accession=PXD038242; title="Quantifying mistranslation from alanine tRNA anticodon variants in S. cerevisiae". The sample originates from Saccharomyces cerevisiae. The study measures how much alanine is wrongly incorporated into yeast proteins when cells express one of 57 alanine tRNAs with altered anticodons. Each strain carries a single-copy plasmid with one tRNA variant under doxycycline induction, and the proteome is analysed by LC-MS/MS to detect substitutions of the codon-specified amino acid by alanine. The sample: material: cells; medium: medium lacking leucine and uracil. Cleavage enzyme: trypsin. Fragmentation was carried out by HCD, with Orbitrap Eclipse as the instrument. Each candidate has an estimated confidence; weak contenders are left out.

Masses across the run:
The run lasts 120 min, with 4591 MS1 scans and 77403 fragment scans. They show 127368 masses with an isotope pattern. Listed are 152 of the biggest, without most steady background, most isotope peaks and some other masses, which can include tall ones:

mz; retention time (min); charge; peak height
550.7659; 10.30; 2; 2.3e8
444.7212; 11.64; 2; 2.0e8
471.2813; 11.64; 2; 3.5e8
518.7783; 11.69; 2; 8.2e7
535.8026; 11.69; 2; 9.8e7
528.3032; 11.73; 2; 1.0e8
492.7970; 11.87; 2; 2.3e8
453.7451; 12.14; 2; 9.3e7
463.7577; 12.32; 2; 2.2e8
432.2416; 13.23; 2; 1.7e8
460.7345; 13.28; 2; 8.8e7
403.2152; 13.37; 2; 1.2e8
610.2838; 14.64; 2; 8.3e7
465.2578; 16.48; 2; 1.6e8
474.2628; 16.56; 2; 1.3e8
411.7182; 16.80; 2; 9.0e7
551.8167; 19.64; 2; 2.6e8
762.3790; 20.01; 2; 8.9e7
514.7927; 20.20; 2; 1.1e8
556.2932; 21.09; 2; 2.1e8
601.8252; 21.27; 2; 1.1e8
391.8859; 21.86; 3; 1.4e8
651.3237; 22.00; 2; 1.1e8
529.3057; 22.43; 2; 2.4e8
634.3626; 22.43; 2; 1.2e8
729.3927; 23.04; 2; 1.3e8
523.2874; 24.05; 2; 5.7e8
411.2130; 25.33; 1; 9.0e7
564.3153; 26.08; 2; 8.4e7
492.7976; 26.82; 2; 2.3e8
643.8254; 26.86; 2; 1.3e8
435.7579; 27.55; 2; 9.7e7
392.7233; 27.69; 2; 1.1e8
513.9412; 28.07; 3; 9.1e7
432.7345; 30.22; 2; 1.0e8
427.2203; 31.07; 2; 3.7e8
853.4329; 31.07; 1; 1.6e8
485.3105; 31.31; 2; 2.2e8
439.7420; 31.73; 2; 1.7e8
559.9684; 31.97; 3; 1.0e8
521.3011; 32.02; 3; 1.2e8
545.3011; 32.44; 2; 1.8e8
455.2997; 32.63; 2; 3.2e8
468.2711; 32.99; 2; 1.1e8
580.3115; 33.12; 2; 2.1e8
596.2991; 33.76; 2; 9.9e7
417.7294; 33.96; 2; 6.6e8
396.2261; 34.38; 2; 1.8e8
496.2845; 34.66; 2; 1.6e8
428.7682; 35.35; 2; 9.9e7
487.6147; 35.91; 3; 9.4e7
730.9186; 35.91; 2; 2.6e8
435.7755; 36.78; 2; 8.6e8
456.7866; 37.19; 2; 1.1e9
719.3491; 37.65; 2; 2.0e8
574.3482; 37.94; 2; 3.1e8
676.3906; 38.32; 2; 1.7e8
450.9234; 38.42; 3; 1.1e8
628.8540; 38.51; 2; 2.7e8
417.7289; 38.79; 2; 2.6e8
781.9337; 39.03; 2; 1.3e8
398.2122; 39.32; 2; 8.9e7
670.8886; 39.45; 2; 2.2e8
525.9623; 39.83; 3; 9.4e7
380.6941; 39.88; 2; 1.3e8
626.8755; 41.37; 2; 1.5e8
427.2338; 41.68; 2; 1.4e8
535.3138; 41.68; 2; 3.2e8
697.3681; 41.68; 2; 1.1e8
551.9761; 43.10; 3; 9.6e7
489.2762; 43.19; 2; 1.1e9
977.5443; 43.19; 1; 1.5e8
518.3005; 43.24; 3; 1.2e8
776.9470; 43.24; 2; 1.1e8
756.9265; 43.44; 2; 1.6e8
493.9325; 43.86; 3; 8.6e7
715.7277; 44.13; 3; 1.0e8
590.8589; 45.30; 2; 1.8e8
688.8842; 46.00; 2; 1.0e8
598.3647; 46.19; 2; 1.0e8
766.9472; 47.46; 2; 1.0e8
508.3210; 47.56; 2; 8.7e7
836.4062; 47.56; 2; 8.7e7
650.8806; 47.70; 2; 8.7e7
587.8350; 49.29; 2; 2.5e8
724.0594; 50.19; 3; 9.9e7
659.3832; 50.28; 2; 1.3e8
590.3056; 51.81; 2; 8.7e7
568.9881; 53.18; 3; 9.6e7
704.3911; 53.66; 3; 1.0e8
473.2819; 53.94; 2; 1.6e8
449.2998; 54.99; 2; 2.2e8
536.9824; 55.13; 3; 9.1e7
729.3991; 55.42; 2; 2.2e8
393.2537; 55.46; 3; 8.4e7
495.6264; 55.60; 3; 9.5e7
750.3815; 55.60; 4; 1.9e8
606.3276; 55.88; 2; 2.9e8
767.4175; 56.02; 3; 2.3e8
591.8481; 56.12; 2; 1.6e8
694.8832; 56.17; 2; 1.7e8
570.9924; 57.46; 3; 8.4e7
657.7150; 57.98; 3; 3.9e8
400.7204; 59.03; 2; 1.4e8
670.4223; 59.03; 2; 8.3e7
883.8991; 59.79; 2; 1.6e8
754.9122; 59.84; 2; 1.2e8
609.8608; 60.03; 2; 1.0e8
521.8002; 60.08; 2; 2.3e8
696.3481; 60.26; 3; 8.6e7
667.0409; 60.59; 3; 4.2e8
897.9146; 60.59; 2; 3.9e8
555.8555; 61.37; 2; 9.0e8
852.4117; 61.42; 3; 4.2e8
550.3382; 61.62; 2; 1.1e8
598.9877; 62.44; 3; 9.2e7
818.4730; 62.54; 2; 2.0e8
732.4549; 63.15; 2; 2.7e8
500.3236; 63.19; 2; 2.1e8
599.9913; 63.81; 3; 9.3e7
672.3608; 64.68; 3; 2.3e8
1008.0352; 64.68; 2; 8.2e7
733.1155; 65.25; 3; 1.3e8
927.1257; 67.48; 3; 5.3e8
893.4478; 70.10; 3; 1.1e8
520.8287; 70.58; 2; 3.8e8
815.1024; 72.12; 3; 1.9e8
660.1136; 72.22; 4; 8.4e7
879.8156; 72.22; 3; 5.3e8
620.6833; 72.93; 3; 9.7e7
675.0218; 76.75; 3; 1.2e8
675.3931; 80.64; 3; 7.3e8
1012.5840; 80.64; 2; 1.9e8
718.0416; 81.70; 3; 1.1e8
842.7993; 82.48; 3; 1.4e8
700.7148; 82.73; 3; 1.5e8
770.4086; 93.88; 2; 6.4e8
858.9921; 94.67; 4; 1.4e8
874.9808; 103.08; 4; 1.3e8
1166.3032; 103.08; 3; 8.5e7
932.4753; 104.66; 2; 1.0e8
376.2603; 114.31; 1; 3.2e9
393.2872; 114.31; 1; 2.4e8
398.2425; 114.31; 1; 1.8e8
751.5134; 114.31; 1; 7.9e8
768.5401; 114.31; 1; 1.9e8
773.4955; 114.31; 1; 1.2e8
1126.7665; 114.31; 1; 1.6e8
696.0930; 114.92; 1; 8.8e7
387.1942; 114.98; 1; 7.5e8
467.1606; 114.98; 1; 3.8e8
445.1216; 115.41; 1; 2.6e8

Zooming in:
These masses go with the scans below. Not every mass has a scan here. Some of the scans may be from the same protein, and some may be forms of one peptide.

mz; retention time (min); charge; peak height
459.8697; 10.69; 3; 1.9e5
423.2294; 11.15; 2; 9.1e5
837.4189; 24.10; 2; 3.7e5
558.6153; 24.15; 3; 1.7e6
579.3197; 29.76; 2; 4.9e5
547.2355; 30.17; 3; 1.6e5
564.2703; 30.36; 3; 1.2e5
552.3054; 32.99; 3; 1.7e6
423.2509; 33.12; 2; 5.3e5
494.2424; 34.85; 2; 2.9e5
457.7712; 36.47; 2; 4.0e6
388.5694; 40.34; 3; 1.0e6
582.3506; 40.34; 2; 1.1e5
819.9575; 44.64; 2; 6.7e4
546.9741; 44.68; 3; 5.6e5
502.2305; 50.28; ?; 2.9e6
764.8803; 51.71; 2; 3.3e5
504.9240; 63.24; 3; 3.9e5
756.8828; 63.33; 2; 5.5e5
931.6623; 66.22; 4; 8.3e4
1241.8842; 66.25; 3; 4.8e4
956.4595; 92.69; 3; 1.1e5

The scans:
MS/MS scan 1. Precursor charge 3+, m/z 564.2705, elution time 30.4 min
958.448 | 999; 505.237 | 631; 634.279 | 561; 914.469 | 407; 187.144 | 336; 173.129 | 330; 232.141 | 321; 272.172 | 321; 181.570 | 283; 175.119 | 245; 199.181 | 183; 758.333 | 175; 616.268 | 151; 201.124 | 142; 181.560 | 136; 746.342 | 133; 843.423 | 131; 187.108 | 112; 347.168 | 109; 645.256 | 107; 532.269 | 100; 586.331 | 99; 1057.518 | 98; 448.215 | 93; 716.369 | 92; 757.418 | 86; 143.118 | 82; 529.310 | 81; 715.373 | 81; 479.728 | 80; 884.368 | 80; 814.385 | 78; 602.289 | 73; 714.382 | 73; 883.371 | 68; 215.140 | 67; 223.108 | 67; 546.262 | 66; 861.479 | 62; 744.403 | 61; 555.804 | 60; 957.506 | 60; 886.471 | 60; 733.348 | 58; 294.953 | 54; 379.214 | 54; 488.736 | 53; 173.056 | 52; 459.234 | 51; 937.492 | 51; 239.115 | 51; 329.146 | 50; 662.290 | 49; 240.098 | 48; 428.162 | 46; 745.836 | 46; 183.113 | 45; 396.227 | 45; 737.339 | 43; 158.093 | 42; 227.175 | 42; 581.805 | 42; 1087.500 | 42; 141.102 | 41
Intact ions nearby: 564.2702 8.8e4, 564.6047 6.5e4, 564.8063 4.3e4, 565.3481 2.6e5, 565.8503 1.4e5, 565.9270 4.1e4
Interpreted peaks:
175.119: y1 +R
232.141: y2 +G
347.168: y3 +D
448.215: y4 +T
505.237: y5 +G
634.279: y6 +E
733.348: y7 +V
745.836: y13^2
201.124: b2 +SL
714.382: b6
843.423: b7 +E
958.448: b8 +D
479.728: b8^2
1057.518: b9 +V
158.093: y1-NH3
616.268: y6-H2O
183.113: b2-H2O
173.129: a2
173.056: int(DG)
199.181: int(LL-CO)
227.175: int(LL)
Leading candidate: SLLRDEEDVEGTDGR, probability 99%
Source protein: Probable ATP-dependent permease (ADP1, P25371)

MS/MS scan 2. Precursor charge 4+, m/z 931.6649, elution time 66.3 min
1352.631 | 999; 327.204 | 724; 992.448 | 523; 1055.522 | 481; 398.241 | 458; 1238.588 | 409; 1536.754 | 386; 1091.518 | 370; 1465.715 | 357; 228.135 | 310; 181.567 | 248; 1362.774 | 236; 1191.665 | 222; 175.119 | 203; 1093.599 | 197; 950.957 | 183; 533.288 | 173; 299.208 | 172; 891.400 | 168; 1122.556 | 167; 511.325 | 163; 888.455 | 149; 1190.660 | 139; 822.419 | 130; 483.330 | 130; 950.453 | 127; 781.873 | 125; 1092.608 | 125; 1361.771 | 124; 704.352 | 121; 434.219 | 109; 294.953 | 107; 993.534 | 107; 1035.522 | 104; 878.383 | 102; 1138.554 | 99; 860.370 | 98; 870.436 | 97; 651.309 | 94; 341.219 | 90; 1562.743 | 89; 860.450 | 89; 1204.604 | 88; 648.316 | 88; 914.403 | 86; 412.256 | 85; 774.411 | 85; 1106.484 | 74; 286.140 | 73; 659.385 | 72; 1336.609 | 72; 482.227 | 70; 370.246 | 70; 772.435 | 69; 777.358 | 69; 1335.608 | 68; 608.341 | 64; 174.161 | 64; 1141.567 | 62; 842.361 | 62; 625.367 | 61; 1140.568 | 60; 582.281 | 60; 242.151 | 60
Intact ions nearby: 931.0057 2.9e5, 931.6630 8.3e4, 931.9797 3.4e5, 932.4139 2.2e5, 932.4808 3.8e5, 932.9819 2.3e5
Interpreted peaks:
175.119: y1 +R
870.436: y16^2
950.453: y17^2 +C(cam)
1055.522: y19^2 +PL
704.352: y12-H2O^2
950.957: y17^2 M+1
Leading candidate: C(cam)EC(cam)IEGFAGDDC(cam)SLPLC(cam)GGLSPDESGNK(ac)DRPIR, probability 60%; else something unlisted, probability 40%
Source protein: Probable ATP-dependent permease (ADP1, P25371), if the peptide is right

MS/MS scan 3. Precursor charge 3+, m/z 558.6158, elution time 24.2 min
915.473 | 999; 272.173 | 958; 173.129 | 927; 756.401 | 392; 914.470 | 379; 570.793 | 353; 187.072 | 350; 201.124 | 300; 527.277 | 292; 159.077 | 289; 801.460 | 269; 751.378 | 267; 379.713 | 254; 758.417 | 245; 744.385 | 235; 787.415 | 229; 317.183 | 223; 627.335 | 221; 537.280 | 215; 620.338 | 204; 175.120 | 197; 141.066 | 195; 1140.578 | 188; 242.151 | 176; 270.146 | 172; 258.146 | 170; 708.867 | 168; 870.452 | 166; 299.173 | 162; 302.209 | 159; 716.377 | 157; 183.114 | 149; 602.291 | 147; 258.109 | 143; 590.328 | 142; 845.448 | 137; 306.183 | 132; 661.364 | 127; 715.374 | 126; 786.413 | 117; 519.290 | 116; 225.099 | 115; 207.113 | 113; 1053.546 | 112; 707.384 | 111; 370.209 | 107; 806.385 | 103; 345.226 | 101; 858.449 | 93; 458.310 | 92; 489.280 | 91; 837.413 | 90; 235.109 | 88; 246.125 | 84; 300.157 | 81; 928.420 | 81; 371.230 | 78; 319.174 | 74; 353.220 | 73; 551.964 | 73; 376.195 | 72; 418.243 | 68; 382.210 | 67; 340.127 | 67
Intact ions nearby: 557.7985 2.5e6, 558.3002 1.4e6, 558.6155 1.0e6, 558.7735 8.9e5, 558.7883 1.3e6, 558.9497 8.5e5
Interpreted peaks:
175.120: y1 +R
345.226: y2 +K(ac)
458.310: y3 +I
801.460: y7
1053.546: y9 +HD
527.277: y9^2
1140.578: y10 +S
570.793: y10^2
627.335: y11^2 +I
708.867: y12^2 +Y
744.385: y13^2 +A
187.072: b2 +GE
258.109: b3 +A
159.077: a2
837.413: precursor^2
340.127: int(SHD)
Leading candidate: GEAYISHDGGQTIK(ac)R, probability 99%
Source protein: Vacuolar protein sorting/targeting protein VPS10 (PEP1, P32319)

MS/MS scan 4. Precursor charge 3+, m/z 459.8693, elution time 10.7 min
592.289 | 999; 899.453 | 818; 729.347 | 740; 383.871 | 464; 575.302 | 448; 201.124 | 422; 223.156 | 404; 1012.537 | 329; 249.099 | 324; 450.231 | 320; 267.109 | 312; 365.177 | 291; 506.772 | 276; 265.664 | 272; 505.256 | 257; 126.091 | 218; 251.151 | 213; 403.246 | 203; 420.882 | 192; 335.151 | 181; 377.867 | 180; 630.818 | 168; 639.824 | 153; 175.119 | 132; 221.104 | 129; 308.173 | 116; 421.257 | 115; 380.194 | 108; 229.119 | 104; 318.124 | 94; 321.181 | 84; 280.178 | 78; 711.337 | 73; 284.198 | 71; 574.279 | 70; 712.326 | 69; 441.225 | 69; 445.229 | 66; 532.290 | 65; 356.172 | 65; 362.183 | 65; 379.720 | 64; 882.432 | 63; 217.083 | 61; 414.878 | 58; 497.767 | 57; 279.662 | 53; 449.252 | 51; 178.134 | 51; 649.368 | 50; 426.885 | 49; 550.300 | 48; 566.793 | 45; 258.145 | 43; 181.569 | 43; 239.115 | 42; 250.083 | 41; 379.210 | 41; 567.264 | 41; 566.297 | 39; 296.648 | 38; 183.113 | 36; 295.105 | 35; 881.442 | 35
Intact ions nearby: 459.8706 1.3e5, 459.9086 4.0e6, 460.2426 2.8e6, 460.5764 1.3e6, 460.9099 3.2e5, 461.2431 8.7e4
Interpreted peaks:
175.119: y1 +R
445.229: y8^2
567.264: y10^2 +ED
217.083: a2
Leading candidate: DEEDVEGTDGRR, probability 40%; else something unlisted, probability 60%
Source protein: Probable ATP-dependent permease (ADP1, P25371), if the peptide is right

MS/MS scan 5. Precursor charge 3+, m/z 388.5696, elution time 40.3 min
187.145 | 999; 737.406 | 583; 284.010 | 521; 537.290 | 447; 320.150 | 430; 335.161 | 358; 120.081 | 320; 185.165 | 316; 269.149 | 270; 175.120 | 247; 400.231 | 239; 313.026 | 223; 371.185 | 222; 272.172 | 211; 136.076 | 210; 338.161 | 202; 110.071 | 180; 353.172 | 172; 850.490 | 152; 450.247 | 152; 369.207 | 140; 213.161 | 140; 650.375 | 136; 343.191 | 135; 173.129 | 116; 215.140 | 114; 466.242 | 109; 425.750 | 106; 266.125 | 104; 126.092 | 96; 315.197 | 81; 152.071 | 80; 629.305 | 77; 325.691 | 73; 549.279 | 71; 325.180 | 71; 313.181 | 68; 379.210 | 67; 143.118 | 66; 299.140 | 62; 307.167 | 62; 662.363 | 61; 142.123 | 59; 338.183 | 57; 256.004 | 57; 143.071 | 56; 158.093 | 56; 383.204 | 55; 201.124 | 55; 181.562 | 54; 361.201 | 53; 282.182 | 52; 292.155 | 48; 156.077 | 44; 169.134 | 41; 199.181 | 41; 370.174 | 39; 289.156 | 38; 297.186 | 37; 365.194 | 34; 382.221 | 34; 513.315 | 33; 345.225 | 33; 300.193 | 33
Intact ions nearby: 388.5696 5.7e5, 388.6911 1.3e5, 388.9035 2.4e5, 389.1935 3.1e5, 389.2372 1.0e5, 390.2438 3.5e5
Interpreted peaks:
175.120: y1 +R
272.172: y2 +P
400.231: y3 +Q
537.290: y4 +H
269.149: y4^2
650.375: y5 +I
325.691: y5^2
737.406: y6 +S
369.207: y6^2
850.490: y7 +L
425.750: y7^2
215.140: b2 +TL
158.093: y1-NH3
382.221: y3-H2O
383.204: y3-NH3
187.145: a2
173.129: int(LS-CO)
185.165: int(LV-CO)
201.124: int(LS)
213.161: int(LV)
266.125: int(HQ)
282.182: int(VLS-H2O)
300.193: int(VLS)
338.183: int(SIH)
379.210: int(IHQ)
466.242: int(SIHQ)
110.071: imm H
Leading candidate: TLVLSIHQPR, probability 99%
Source protein: Probable ATP-dependent permease (ADP1, P25371)

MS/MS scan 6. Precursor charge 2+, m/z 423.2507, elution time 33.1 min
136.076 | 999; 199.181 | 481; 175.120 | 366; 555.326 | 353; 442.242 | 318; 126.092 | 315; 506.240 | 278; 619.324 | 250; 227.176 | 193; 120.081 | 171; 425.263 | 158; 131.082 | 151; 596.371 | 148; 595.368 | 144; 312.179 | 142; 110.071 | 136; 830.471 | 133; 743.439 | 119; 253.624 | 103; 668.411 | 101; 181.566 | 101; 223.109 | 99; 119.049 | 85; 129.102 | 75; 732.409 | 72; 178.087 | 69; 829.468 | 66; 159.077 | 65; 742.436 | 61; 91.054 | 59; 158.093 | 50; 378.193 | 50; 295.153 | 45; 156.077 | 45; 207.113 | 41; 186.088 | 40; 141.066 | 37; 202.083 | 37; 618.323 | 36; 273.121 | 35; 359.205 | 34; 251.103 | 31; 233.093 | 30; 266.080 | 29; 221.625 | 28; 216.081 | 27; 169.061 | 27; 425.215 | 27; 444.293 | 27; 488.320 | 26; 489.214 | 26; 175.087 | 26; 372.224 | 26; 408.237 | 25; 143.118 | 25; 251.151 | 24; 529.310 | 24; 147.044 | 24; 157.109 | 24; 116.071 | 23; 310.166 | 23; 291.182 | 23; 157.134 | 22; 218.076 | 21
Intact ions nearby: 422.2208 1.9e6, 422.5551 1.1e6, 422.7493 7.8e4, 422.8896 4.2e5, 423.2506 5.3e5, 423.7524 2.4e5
Interpreted peaks:
175.120: y1 +R
506.240: y4 +PM(ox)S
253.624: y4^2
619.324: y5 +L
310.166: y5^2
732.409: y6 +I
227.176: b2 +II
157.109: y1-H2O
158.093: y1-NH3
442.242: y4-CH4SO
489.214: y4-NH3
221.625: y4-CH4SO^2
555.326: y5-CH4SO
668.411: y6-CH4SO
199.181: a2
Leading candidate: IILPM(ox)SR, probability 95%
Source protein: Vacuolar protein sorting/targeting protein VPS10 (PEP1, P32319)

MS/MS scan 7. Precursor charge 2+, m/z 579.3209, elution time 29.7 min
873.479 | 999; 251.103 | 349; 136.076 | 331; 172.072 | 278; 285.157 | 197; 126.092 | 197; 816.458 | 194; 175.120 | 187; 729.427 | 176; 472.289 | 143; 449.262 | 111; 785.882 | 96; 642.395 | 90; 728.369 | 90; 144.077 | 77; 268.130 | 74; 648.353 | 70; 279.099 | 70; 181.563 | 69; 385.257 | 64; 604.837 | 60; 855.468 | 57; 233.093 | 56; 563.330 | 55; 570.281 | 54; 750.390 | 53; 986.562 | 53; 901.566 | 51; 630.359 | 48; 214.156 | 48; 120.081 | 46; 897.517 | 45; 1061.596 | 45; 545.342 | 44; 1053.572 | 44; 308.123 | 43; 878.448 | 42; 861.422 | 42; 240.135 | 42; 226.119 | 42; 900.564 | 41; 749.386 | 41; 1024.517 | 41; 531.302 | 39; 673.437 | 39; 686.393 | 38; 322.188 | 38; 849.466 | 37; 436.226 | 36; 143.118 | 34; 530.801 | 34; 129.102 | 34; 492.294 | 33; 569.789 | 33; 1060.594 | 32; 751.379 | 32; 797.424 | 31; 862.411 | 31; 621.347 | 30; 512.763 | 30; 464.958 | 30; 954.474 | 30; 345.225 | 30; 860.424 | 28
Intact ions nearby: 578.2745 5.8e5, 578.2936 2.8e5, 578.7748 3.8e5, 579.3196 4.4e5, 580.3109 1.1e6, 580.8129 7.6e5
Interpreted peaks:
175.120: y1 +R
385.257: y3 +PI
472.289: y4 +S
642.395: y5 +K(ac)
729.427: y6 +S
816.458: y7 +S
873.479: y8 +G
986.562: y9 +L
172.072: b2 +NG
285.157: b3 +L
855.468: y8-H2O
268.130: b3-NH3
144.077: a2
126.092: imm K(ac)-NH3
143.118: imm K(ac)
Leading candidate: NGLGSSK(ac)SPIR, probability 99%
Source protein: Probable ATP-dependent permease (ADP1, P25371)

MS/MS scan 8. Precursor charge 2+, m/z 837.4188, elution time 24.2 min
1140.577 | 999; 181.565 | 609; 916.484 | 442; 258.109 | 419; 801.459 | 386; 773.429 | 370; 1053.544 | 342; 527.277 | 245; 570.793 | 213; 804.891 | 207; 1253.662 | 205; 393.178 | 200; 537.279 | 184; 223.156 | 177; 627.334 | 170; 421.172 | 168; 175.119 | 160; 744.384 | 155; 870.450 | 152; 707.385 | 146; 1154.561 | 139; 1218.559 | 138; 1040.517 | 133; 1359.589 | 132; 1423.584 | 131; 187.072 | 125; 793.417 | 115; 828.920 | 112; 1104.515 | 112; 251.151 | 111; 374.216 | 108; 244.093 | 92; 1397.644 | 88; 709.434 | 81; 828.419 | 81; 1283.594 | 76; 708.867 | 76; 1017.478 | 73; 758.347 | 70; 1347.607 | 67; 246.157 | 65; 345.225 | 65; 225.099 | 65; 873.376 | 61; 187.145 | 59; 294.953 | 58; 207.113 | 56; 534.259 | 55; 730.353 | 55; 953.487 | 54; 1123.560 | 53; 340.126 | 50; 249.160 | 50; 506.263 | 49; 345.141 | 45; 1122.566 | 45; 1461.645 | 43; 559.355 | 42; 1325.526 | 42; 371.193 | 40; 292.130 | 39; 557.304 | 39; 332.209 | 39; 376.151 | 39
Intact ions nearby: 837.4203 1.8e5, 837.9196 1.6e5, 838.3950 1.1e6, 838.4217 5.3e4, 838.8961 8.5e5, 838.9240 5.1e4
Same neutral mass as scan 3, at another charge and at about the same time. Shared peaks include that scan's y7, y9, y9^2, y10, y10^2, y11^2, y12^2 and y13^2.
Interpreted peaks:
175.119: y1 +R
345.225: y2 +K(ac)
559.355: y4 +TI
801.459: y7 +GGQ
916.484: y8 +D
1053.544: y9 +H
527.277: y9^2
1140.577: y10 +S
570.793: y10^2
1253.662: y11 +I
627.334: y11^2
708.867: y12^2 +Y
744.384: y13^2 +A
187.072: b2 +GE
258.109: b3 +A
421.172: b4 +Y
534.259: b5 +I
758.347: b7 +SH
873.376: b8 +D
1122.566: y10-H2O
1123.560: y10-NH3
393.178: a4
506.263: a5
730.353: a7
828.419: precursor-H2O^2
225.099: int(SH)
340.126: int(SHD)
828.920: precursor-H2O^2 M+1
Leading candidate: GEAYISHDGGQTIK(ac)R, probability 99%
Source protein: Vacuolar protein sorting/targeting protein VPS10 (PEP1, P32319)

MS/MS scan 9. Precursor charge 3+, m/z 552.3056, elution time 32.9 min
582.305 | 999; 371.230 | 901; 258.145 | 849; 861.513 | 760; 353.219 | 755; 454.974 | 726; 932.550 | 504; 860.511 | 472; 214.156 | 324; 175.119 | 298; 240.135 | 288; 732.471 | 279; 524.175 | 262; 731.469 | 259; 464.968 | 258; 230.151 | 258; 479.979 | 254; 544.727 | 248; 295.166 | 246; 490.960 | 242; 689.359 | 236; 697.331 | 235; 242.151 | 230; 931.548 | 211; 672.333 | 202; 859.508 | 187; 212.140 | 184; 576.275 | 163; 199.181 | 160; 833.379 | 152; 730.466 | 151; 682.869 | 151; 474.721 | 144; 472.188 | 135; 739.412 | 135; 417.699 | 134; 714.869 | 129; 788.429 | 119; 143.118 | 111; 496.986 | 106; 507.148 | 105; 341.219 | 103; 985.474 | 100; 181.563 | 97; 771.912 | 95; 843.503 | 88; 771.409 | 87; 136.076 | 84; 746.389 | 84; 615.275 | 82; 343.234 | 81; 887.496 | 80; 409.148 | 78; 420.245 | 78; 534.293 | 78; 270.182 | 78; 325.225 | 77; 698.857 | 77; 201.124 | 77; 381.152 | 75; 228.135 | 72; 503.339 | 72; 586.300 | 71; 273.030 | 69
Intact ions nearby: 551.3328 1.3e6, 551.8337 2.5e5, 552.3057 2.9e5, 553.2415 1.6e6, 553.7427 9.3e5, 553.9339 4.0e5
Interpreted peaks:
175.119: y1 +R
576.275: y5
689.359: y6 +L
788.429: y7 +V
887.496: y8 +V
586.300: y10^2 +HM(ox)
714.869: y12^2 +K(ac)S
771.409: y13^2 +L
672.333: y6-NH3
682.869: y12-CH4SO^2
739.412: y13-CH4SO^2
199.181: a2
143.118: imm K(ac)
771.912: y13^2 M+1
Leading candidate: ILK(ac)SHM(ox)VVLTQGDR, probability 90%
Source protein: Vacuolar protein sorting/targeting protein VPS10 (PEP1, P32319)

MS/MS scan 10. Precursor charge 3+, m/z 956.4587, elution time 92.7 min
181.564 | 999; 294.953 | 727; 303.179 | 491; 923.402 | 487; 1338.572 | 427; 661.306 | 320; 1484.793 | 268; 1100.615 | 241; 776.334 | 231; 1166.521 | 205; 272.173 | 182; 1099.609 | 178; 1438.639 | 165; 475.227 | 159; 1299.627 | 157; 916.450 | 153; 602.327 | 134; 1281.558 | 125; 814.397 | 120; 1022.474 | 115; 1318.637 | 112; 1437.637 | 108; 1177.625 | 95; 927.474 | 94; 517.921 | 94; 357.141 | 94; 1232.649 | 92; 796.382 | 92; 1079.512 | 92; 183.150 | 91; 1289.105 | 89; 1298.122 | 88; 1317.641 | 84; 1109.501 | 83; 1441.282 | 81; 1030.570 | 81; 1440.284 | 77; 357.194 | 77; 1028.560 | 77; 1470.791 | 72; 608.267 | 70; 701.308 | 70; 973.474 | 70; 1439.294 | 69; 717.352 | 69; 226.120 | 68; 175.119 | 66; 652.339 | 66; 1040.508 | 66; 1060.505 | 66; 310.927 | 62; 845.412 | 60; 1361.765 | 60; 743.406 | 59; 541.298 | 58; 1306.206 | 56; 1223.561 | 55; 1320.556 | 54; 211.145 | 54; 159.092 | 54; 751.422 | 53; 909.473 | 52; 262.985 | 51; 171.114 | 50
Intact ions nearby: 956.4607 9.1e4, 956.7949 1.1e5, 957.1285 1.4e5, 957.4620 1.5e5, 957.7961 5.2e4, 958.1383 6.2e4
Interpreted peaks:
175.119: y1 +R
303.179: y2 +Q
475.227: y4 +GD
661.306: y5 +W
776.334: y6 +D
923.402: y7 +F
1022.474: y8 +V
1109.501: y9 +S
1166.521: y10 +G
1281.558: y11 +D
1338.572: y12 +G
1437.637: y13 +V
701.308: b8
814.397: b9 +I
927.474: b10 +L
1317.641: b14
1320.556: y12-H2O
1289.105: y25-NH3^2
357.141: b4-H2O
796.382: b9-H2O
909.473: b10-H2O
1040.508: b11-H2O
1299.627: b14-H2O
171.114: int(GI)
159.092: imm W
1318.637: b14 M+1
1438.639: y13 M+1
Leading candidate: EGSTPTAGILMTTGIVGDGSVFDWGDQR, probability 99%
Source protein: Vacuolar protein sorting/targeting protein VPS10 (PEP1, P32319)

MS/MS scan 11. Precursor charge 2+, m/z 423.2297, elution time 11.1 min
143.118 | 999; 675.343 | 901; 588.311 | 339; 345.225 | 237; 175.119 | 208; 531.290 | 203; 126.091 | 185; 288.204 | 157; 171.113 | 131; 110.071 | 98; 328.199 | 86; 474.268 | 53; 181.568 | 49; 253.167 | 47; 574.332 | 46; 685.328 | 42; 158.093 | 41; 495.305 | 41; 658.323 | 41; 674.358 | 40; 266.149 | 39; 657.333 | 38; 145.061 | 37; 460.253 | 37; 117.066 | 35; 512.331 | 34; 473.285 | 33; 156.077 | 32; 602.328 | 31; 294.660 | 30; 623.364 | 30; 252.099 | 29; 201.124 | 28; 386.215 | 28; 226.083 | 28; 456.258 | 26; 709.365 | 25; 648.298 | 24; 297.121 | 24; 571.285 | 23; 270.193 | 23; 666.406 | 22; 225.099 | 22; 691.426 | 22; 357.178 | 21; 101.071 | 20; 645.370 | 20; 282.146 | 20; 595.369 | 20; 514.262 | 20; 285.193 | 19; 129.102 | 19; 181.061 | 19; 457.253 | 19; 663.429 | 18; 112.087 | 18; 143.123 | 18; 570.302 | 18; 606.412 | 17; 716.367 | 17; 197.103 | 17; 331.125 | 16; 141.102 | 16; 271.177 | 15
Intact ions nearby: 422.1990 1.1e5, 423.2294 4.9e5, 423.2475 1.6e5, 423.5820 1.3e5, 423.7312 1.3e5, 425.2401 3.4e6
Interpreted peaks:
175.119: y1 +R
345.225: y2 +K(ac)
474.268: y3 +E
531.290: y4 +G
266.149: y4^2
588.311: y5 +G
294.660: y5^2
675.343: y6 +S
171.113: b2 +GI
158.093: y1-NH3
328.199: y2-NH3
456.258: y3-H2O
514.262: y4-NH3
570.302: y5-H2O
571.285: y5-NH3
657.333: y6-H2O
658.323: y6-NH3
143.118: a2
117.066: int(SG-CO)
145.061: int(SG)
201.124: int(IS)
331.125: int(SGGE)
357.178: int(GEK(ac))
112.087: imm R-NH3
126.091: imm K(ac)-NH3
Leading candidate: GISGGEK(ac)R, probability 85%; else GLSGGEK(ac)R, probability 10%
Source protein: Probable ATP-dependent permease (ADP1, P25371) (or a close relative)

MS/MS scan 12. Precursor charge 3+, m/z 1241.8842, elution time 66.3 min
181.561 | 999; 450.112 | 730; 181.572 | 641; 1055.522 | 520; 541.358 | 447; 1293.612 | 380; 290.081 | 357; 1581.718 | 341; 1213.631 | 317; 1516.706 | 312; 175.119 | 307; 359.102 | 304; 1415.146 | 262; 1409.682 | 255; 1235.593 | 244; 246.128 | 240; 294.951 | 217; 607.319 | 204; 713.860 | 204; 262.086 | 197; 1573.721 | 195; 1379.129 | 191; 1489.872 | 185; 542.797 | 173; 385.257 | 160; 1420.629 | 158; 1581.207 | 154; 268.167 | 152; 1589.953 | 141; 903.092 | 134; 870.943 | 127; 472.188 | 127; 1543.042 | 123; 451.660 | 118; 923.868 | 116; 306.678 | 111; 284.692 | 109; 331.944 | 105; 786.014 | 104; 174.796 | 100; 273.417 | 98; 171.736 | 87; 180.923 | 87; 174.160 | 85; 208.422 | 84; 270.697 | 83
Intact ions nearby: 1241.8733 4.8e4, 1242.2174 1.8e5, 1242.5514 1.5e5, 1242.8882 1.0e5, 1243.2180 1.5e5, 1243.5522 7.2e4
Interpreted peaks:
175.119: y1 +R
385.257: y3 +PI
541.358: y4 +R
542.797: y9^2
1213.631: y10 +E
607.319: y10^2
1055.522: y19^2
1235.593: y22^2 +C(cam)SL
1379.129: y25^2 +GDD
1516.706: y28^2 +GFA
1581.207: y29^2 +E
290.081: b2 +C(cam)E
450.112: b3 +C(cam)
262.086: a2
1581.718: y29^2 M+1
Leading candidate: C(cam)EC(cam)IEGFAGDDC(cam)SLPLC(cam)GGLSPDESGNK(ac)DRPIR, probability 90%
Source protein: Probable ATP-dependent permease (ADP1, P25371)

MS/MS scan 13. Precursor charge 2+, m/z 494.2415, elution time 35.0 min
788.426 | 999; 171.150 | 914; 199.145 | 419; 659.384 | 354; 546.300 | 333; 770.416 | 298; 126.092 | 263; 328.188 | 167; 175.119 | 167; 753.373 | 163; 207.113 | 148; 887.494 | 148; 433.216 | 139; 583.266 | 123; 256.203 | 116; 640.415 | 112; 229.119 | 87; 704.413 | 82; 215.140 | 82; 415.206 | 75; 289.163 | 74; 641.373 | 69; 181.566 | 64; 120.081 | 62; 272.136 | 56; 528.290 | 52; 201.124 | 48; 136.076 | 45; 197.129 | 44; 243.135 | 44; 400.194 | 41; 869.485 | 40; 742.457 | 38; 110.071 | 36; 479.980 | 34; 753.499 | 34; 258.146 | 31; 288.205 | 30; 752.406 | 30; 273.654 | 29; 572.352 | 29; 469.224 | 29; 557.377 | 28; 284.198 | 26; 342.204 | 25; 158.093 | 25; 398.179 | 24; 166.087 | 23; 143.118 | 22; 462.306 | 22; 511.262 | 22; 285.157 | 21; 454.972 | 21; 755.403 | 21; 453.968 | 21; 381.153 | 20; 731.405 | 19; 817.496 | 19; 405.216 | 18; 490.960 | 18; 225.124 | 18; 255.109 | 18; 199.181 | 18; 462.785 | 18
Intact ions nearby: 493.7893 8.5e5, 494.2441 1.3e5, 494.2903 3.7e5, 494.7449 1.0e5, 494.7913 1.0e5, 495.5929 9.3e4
Interpreted peaks:
175.119: y1 +R
469.224: y3 +MY
583.266: y4 +N
753.373: y5 +K(ac)
405.216: b3 +SFK(ac)
158.093: y1-NH3
398.179: b6-H2O^2
207.113: a2
120.081: imm F
126.092: imm K(ac)-NH3
136.076: imm Y
143.118: imm K(ac)
Leading candidate: SFK(ac)NMYR, probability 90%
Source protein: Probable ATP-dependent permease (ADP1, P25371)

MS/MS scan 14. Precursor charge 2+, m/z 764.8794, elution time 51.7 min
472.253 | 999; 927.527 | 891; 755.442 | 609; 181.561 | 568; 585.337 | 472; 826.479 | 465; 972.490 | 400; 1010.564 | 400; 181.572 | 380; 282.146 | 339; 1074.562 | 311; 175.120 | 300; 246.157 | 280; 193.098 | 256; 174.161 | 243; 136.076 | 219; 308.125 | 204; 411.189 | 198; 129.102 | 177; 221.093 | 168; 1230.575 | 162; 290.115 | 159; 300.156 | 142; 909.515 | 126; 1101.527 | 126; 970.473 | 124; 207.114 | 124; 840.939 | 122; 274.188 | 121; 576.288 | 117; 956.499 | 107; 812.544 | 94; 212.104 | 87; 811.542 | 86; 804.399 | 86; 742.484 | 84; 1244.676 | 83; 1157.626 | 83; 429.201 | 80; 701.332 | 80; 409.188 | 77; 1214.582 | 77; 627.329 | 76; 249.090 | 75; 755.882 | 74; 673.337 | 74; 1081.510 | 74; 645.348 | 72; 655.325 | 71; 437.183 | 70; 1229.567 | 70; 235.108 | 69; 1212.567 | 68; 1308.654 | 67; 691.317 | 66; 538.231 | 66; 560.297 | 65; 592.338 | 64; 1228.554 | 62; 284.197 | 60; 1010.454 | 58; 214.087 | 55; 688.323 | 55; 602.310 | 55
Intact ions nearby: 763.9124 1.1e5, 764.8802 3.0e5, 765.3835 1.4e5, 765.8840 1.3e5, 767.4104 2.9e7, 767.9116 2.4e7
Interpreted peaks:
175.120: y1 +R
246.157: y2 +A
472.253: y4 +PE
585.337: y5 +L
755.442: y6 +K(ac)
826.479: y7 +A
927.527: y8 +T
1074.562: y9 +M(ox)
1308.654: y11 +SF
221.093: b2 +GY
308.125: b3 +S
909.515: y8-H2O
1010.564: y9-CH4SO
1157.626: y10-CH4SO
602.310: y10-H2O^2
290.115: b3-H2O
437.183: b4-H2O
538.231: b5-CH4SO
193.098: a2
207.114: int(SF-CO)
235.108: int(SF)
249.090: int(M(ox)T)
284.197: int(K(ac)L)
136.076: imm Y
Leading candidate: GYSFM(ox)TAK(ac)LPEAR, probability 99%
Source protein: Vacuolar protein sorting/targeting protein VPS10 (PEP1, P32319)

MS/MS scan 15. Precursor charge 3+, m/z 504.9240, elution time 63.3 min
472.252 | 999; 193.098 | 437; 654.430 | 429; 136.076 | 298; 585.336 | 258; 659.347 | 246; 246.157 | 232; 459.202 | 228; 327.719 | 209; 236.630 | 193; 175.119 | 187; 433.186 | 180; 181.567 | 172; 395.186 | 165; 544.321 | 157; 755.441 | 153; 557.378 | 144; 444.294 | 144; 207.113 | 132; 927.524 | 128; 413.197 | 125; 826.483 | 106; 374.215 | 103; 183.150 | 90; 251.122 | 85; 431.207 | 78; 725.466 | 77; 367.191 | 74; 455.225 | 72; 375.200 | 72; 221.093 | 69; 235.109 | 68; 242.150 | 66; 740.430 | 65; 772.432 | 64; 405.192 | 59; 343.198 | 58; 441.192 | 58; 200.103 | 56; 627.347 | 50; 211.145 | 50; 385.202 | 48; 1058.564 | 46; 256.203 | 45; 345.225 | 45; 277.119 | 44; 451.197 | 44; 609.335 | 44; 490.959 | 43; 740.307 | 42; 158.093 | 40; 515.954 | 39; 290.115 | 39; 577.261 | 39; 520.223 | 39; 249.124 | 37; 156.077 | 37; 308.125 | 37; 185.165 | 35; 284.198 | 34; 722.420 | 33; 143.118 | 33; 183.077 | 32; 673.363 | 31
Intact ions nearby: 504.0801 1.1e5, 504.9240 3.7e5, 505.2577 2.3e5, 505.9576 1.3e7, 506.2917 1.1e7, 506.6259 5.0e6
Relative to scan 14, this peptide measures about 15.99 Da lighter. The peaks in common include that scan's b3, y1, y2, y4, y5, y6, y7 and y8. Moved by the same mass: that scan's y9 to 1058.564.
Interpreted peaks:
175.119: y1 +R
246.157: y2 +A
375.200: y3 +E
472.252: y4 +P
236.630: y4^2
585.336: y5 +L
755.441: y6 +K(ac)
826.483: y7 +A
927.524: y8 +T
1058.564: y9 +M
221.093: b2 +GY
308.125: b3 +S
158.093: y1-NH3
455.225: y4-NH3
290.115: b3-H2O
740.307: b7-H2O
193.098: a2
183.150: int(LP-CO)
207.113: int(SF-CO)
211.145: int(LP)
235.109: int(SF)
242.150: int(AK(ac))
256.203: int(K(ac)L-CO)
284.198: int(K(ac)L)
343.198: int(TAK(ac))
136.076: imm Y
143.118: imm K(ac)
Leading candidate: GYSFMTAK(ac)LPEAR, probability 99%
Source protein: Vacuolar protein sorting/targeting protein VPS10 (PEP1, P32319)

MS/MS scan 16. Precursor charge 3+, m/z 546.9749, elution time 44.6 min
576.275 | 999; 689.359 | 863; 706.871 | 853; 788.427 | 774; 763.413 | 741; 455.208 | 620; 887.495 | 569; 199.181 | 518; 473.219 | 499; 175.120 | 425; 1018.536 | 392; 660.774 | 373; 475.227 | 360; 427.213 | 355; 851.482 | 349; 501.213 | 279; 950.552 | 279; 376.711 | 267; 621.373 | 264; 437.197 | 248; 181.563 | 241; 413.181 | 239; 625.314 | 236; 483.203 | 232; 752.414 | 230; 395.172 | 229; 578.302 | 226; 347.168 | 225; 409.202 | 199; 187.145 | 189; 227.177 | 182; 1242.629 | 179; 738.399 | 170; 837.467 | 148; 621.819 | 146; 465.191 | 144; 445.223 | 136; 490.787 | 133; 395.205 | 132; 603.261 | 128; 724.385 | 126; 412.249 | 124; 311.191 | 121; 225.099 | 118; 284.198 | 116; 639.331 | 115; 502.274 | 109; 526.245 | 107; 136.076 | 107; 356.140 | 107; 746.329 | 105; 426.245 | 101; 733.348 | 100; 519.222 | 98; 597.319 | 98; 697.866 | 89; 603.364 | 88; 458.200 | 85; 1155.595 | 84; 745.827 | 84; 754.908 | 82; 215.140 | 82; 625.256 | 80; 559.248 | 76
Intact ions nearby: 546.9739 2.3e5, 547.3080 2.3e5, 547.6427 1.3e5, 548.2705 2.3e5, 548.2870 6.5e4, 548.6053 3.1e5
Against scan 9, this peptide measures about 15.99 Da lighter. Recurring here: scan 9's y1, y5, y6, y7 and y8. Moved by the same mass, divided by the ion's charge: scan 9's y10^2 to 578.302, y12^2 to 706.871, y13^2 to 763.413.
Interpreted peaks:
175.120: y1 +R
347.168: y3 +GD
475.227: y4 +Q
576.275: y5 +T
689.359: y6 +L
788.427: y7 +V
887.495: y8 +V
1018.536: y9 +M
1155.595: y10 +H
578.302: y10^2
1242.629: y11 +S
621.819: y11^2
706.871: y12^2 +K(ac)
763.413: y13^2 +L
227.177: b2 +IL
621.373: b5 +K(ac)SH
311.191: b5^2
752.414: b6 +M
376.711: b6^2
851.482: b7 +V
426.245: b7^2
950.552: b8 +V
458.200: y4-NH3
559.248: y5-NH3
697.866: y12-H2O^2
603.364: b5-H2O
724.385: b13-NH3^2
199.181: a2
187.145: int(LT-CO)
215.140: int(LT)
225.099: int(SH)
284.198: int(LK(ac))
356.140: int(SHM)
395.205: int(K(ac)SH)
455.208: int(SHMV)
526.245: int(K(ac)SHM)
Leading candidate: ILK(ac)SHMVVLTQGDR, probability 99%
Source protein: Vacuolar protein sorting/targeting protein VPS10 (PEP1, P32319)

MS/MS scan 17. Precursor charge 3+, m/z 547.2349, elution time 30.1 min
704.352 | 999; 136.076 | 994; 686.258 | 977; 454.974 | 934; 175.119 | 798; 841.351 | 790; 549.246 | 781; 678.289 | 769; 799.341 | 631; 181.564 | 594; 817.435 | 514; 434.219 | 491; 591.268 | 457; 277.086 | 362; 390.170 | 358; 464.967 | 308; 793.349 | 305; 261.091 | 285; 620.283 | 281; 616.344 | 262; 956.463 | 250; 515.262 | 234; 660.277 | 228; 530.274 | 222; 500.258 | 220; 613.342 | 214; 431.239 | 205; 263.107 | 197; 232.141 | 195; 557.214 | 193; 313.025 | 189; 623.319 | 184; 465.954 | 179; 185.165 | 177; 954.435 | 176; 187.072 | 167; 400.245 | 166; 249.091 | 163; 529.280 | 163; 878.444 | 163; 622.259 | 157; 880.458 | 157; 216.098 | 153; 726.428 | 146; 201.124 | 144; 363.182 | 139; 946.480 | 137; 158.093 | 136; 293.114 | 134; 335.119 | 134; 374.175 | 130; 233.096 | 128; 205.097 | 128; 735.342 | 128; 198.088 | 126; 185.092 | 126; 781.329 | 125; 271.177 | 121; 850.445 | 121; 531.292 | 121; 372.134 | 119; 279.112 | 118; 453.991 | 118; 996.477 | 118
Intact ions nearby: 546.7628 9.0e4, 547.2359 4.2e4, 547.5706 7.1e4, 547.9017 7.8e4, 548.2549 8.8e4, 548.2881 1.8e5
Interpreted peaks:
175.119: y1 +R
232.141: y2 +G
363.182: y3 +M
434.219: y4 +A
549.246: y5 +D
678.289: y6 +E
841.351: y7 +Y
954.435: y8 +I
372.134: b3 +HSM(ox)
557.214: b5 +QG
279.112: b5^2
686.258: b6 +E
799.341: b7 +I
158.093: y1-NH3
660.277: y6-H2O
622.259: b6-CH4SO
335.119: b6-NH3^2
735.342: b7-CH4SO
781.329: b7-H2O
187.072: int(GE)
293.114: int(YE)
136.076: imm Y
Leading candidate: HSM(ox)QGEIYEDAMGR, probability 99%
Source protein: Vacuolar protein sorting/targeting protein VPS10 (PEP1, P32319)

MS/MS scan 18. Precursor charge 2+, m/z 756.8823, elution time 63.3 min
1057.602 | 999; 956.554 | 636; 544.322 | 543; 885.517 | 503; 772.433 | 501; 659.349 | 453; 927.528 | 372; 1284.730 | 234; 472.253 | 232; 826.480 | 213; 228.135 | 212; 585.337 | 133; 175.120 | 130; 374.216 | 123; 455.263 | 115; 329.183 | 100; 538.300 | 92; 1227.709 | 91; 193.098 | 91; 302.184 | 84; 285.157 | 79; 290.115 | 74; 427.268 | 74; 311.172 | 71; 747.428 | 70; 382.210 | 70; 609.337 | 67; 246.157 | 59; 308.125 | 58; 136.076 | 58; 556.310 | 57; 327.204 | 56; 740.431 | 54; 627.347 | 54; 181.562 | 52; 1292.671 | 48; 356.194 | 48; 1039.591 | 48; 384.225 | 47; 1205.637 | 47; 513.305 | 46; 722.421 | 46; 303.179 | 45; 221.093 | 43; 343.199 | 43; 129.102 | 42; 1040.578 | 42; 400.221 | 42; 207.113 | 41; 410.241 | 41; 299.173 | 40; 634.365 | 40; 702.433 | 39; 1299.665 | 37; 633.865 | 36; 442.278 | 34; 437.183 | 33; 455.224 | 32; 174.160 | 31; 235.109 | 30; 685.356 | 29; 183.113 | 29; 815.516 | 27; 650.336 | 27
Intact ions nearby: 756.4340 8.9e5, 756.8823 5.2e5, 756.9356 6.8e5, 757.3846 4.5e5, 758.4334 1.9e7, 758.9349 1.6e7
The same neutral mass as scan 15, at another charge and at about the same time. Recurring here: scan 15's b2, b3, y1, y2, y4, y5, y7 and y8.
Interpreted peaks:
175.120: y1 +R
246.157: y2 +A
472.253: y4 +PE
585.337: y5 +L
826.480: y7 +AK(ac)
927.528: y8 +T
1205.637: y10 +FM
1292.671: y11 +S
221.093: b2 +GY
308.125: b3 +S
455.224: y4-NH3
455.263: y8-H2O^2
290.115: b3-H2O
437.183: b4-H2O
193.098: a2
343.199: int(TAK(ac))
136.076: imm Y
Leading candidate: GYSFMTAK(ac)LPEAR, probability 99%
Source protein: Vacuolar protein sorting/targeting protein VPS10 (PEP1, P32319)

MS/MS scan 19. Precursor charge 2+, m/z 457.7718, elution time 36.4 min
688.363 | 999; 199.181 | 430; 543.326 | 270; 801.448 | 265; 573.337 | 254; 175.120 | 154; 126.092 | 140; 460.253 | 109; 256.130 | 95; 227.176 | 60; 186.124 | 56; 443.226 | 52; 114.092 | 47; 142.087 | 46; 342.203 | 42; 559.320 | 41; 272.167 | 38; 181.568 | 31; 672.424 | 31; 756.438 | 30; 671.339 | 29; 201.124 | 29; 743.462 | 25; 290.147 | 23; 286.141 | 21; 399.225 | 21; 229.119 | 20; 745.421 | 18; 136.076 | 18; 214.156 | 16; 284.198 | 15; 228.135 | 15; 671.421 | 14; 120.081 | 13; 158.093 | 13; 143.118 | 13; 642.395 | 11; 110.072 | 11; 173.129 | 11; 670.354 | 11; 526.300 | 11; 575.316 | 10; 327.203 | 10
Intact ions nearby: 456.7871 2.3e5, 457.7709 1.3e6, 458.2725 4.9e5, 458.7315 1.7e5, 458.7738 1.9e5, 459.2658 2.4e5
Interpreted peaks:
175.120: y1 +R
290.147: y2 +D
460.253: y3 +K(ac)
573.337: y4 +I
688.363: y5 +D
801.448: y6 +I
227.176: b2 +II
342.203: b3 +D
158.093: y1-NH3
443.226: y3-NH3
670.354: y5-H2O
671.339: y5-NH3
199.181: a2
201.124: int(ID-CO)
229.119: int(ID)
284.198: int(IK(ac))
286.141: int(K(ac)D)
399.225: int(DIK(ac))
126.092: imm K(ac)-NH3
143.118: imm K(ac)
Leading candidate: IIDIK(ac)DR, probability 99%
Source protein: Probable ATP-dependent permease (ADP1, P25371)

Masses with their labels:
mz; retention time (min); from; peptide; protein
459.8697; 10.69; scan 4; DEEDVEGTDGRR (only a guess); ADP1, if the peptide is right
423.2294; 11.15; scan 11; GISGGEK(ac)R; ADP1 (or a close relative)
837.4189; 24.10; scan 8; GEAYISHDGGQTIK(ac)R; PEP1
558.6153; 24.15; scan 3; GEAYISHDGGQTIK(ac)R; PEP1
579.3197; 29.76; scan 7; NGLGSSK(ac)SPIR; ADP1
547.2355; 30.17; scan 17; HSM(ox)QGEIYEDAMGR; PEP1
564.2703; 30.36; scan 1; SLLRDEEDVEGTDGR; ADP1
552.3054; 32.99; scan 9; ILK(ac)SHM(ox)VVLTQGDR; PEP1
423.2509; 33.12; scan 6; IILPM(ox)SR; PEP1
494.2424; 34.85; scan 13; SFK(ac)NMYR; ADP1
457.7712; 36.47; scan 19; IIDIK(ac)DR; ADP1
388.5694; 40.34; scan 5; TLVLSIHQPR; ADP1
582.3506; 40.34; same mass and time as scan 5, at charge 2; TLVLSIHQPR; ADP1
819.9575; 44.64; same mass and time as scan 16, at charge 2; ILK(ac)SHMVVLTQGDR; PEP1
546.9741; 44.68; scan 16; ILK(ac)SHMVVLTQGDR; PEP1
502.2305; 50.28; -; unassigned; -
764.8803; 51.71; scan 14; GYSFM(ox)TAK(ac)LPEAR; PEP1
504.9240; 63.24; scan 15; GYSFMTAK(ac)LPEAR; PEP1
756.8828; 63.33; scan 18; GYSFMTAK(ac)LPEAR; PEP1
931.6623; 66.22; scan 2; C(cam)EC(cam)IEGFAGDDC(cam)SLPLC(cam)GGLSPDESGNK(ac)DRPIR (uncertain); ADP1, if the peptide is right
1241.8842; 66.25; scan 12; C(cam)EC(cam)IEGFAGDDC(cam)SLPLC(cam)GGLSPDESGNK(ac)DRPIR; ADP1
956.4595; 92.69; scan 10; EGSTPTAGILMTTGIVGDGSVFDWGDQR; PEP1

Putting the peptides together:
- Scans 1, 5, 7, 11, 12, 13 and 19: 7 peptides of Probable ATP-dependent permease (ADP1, P25371). These scans cover residues 79-111, 353-363, 514-520, 529-536, 582-591, 702-716 and 784-790 of its 1049 residues. 1 of the peptides could also come from a close relative. Scans 2 and 4 may belong here too.
- Scans 3, 6, 8, 9, 10, 14, 15, 16, 17 and 18: 6 peptides of Vacuolar protein sorting/targeting protein VPS10 (PEP1, P32319). These scans cover residues 275-288, 317-337, 458-485, 761-775 and 812-824 of its 1579 residues.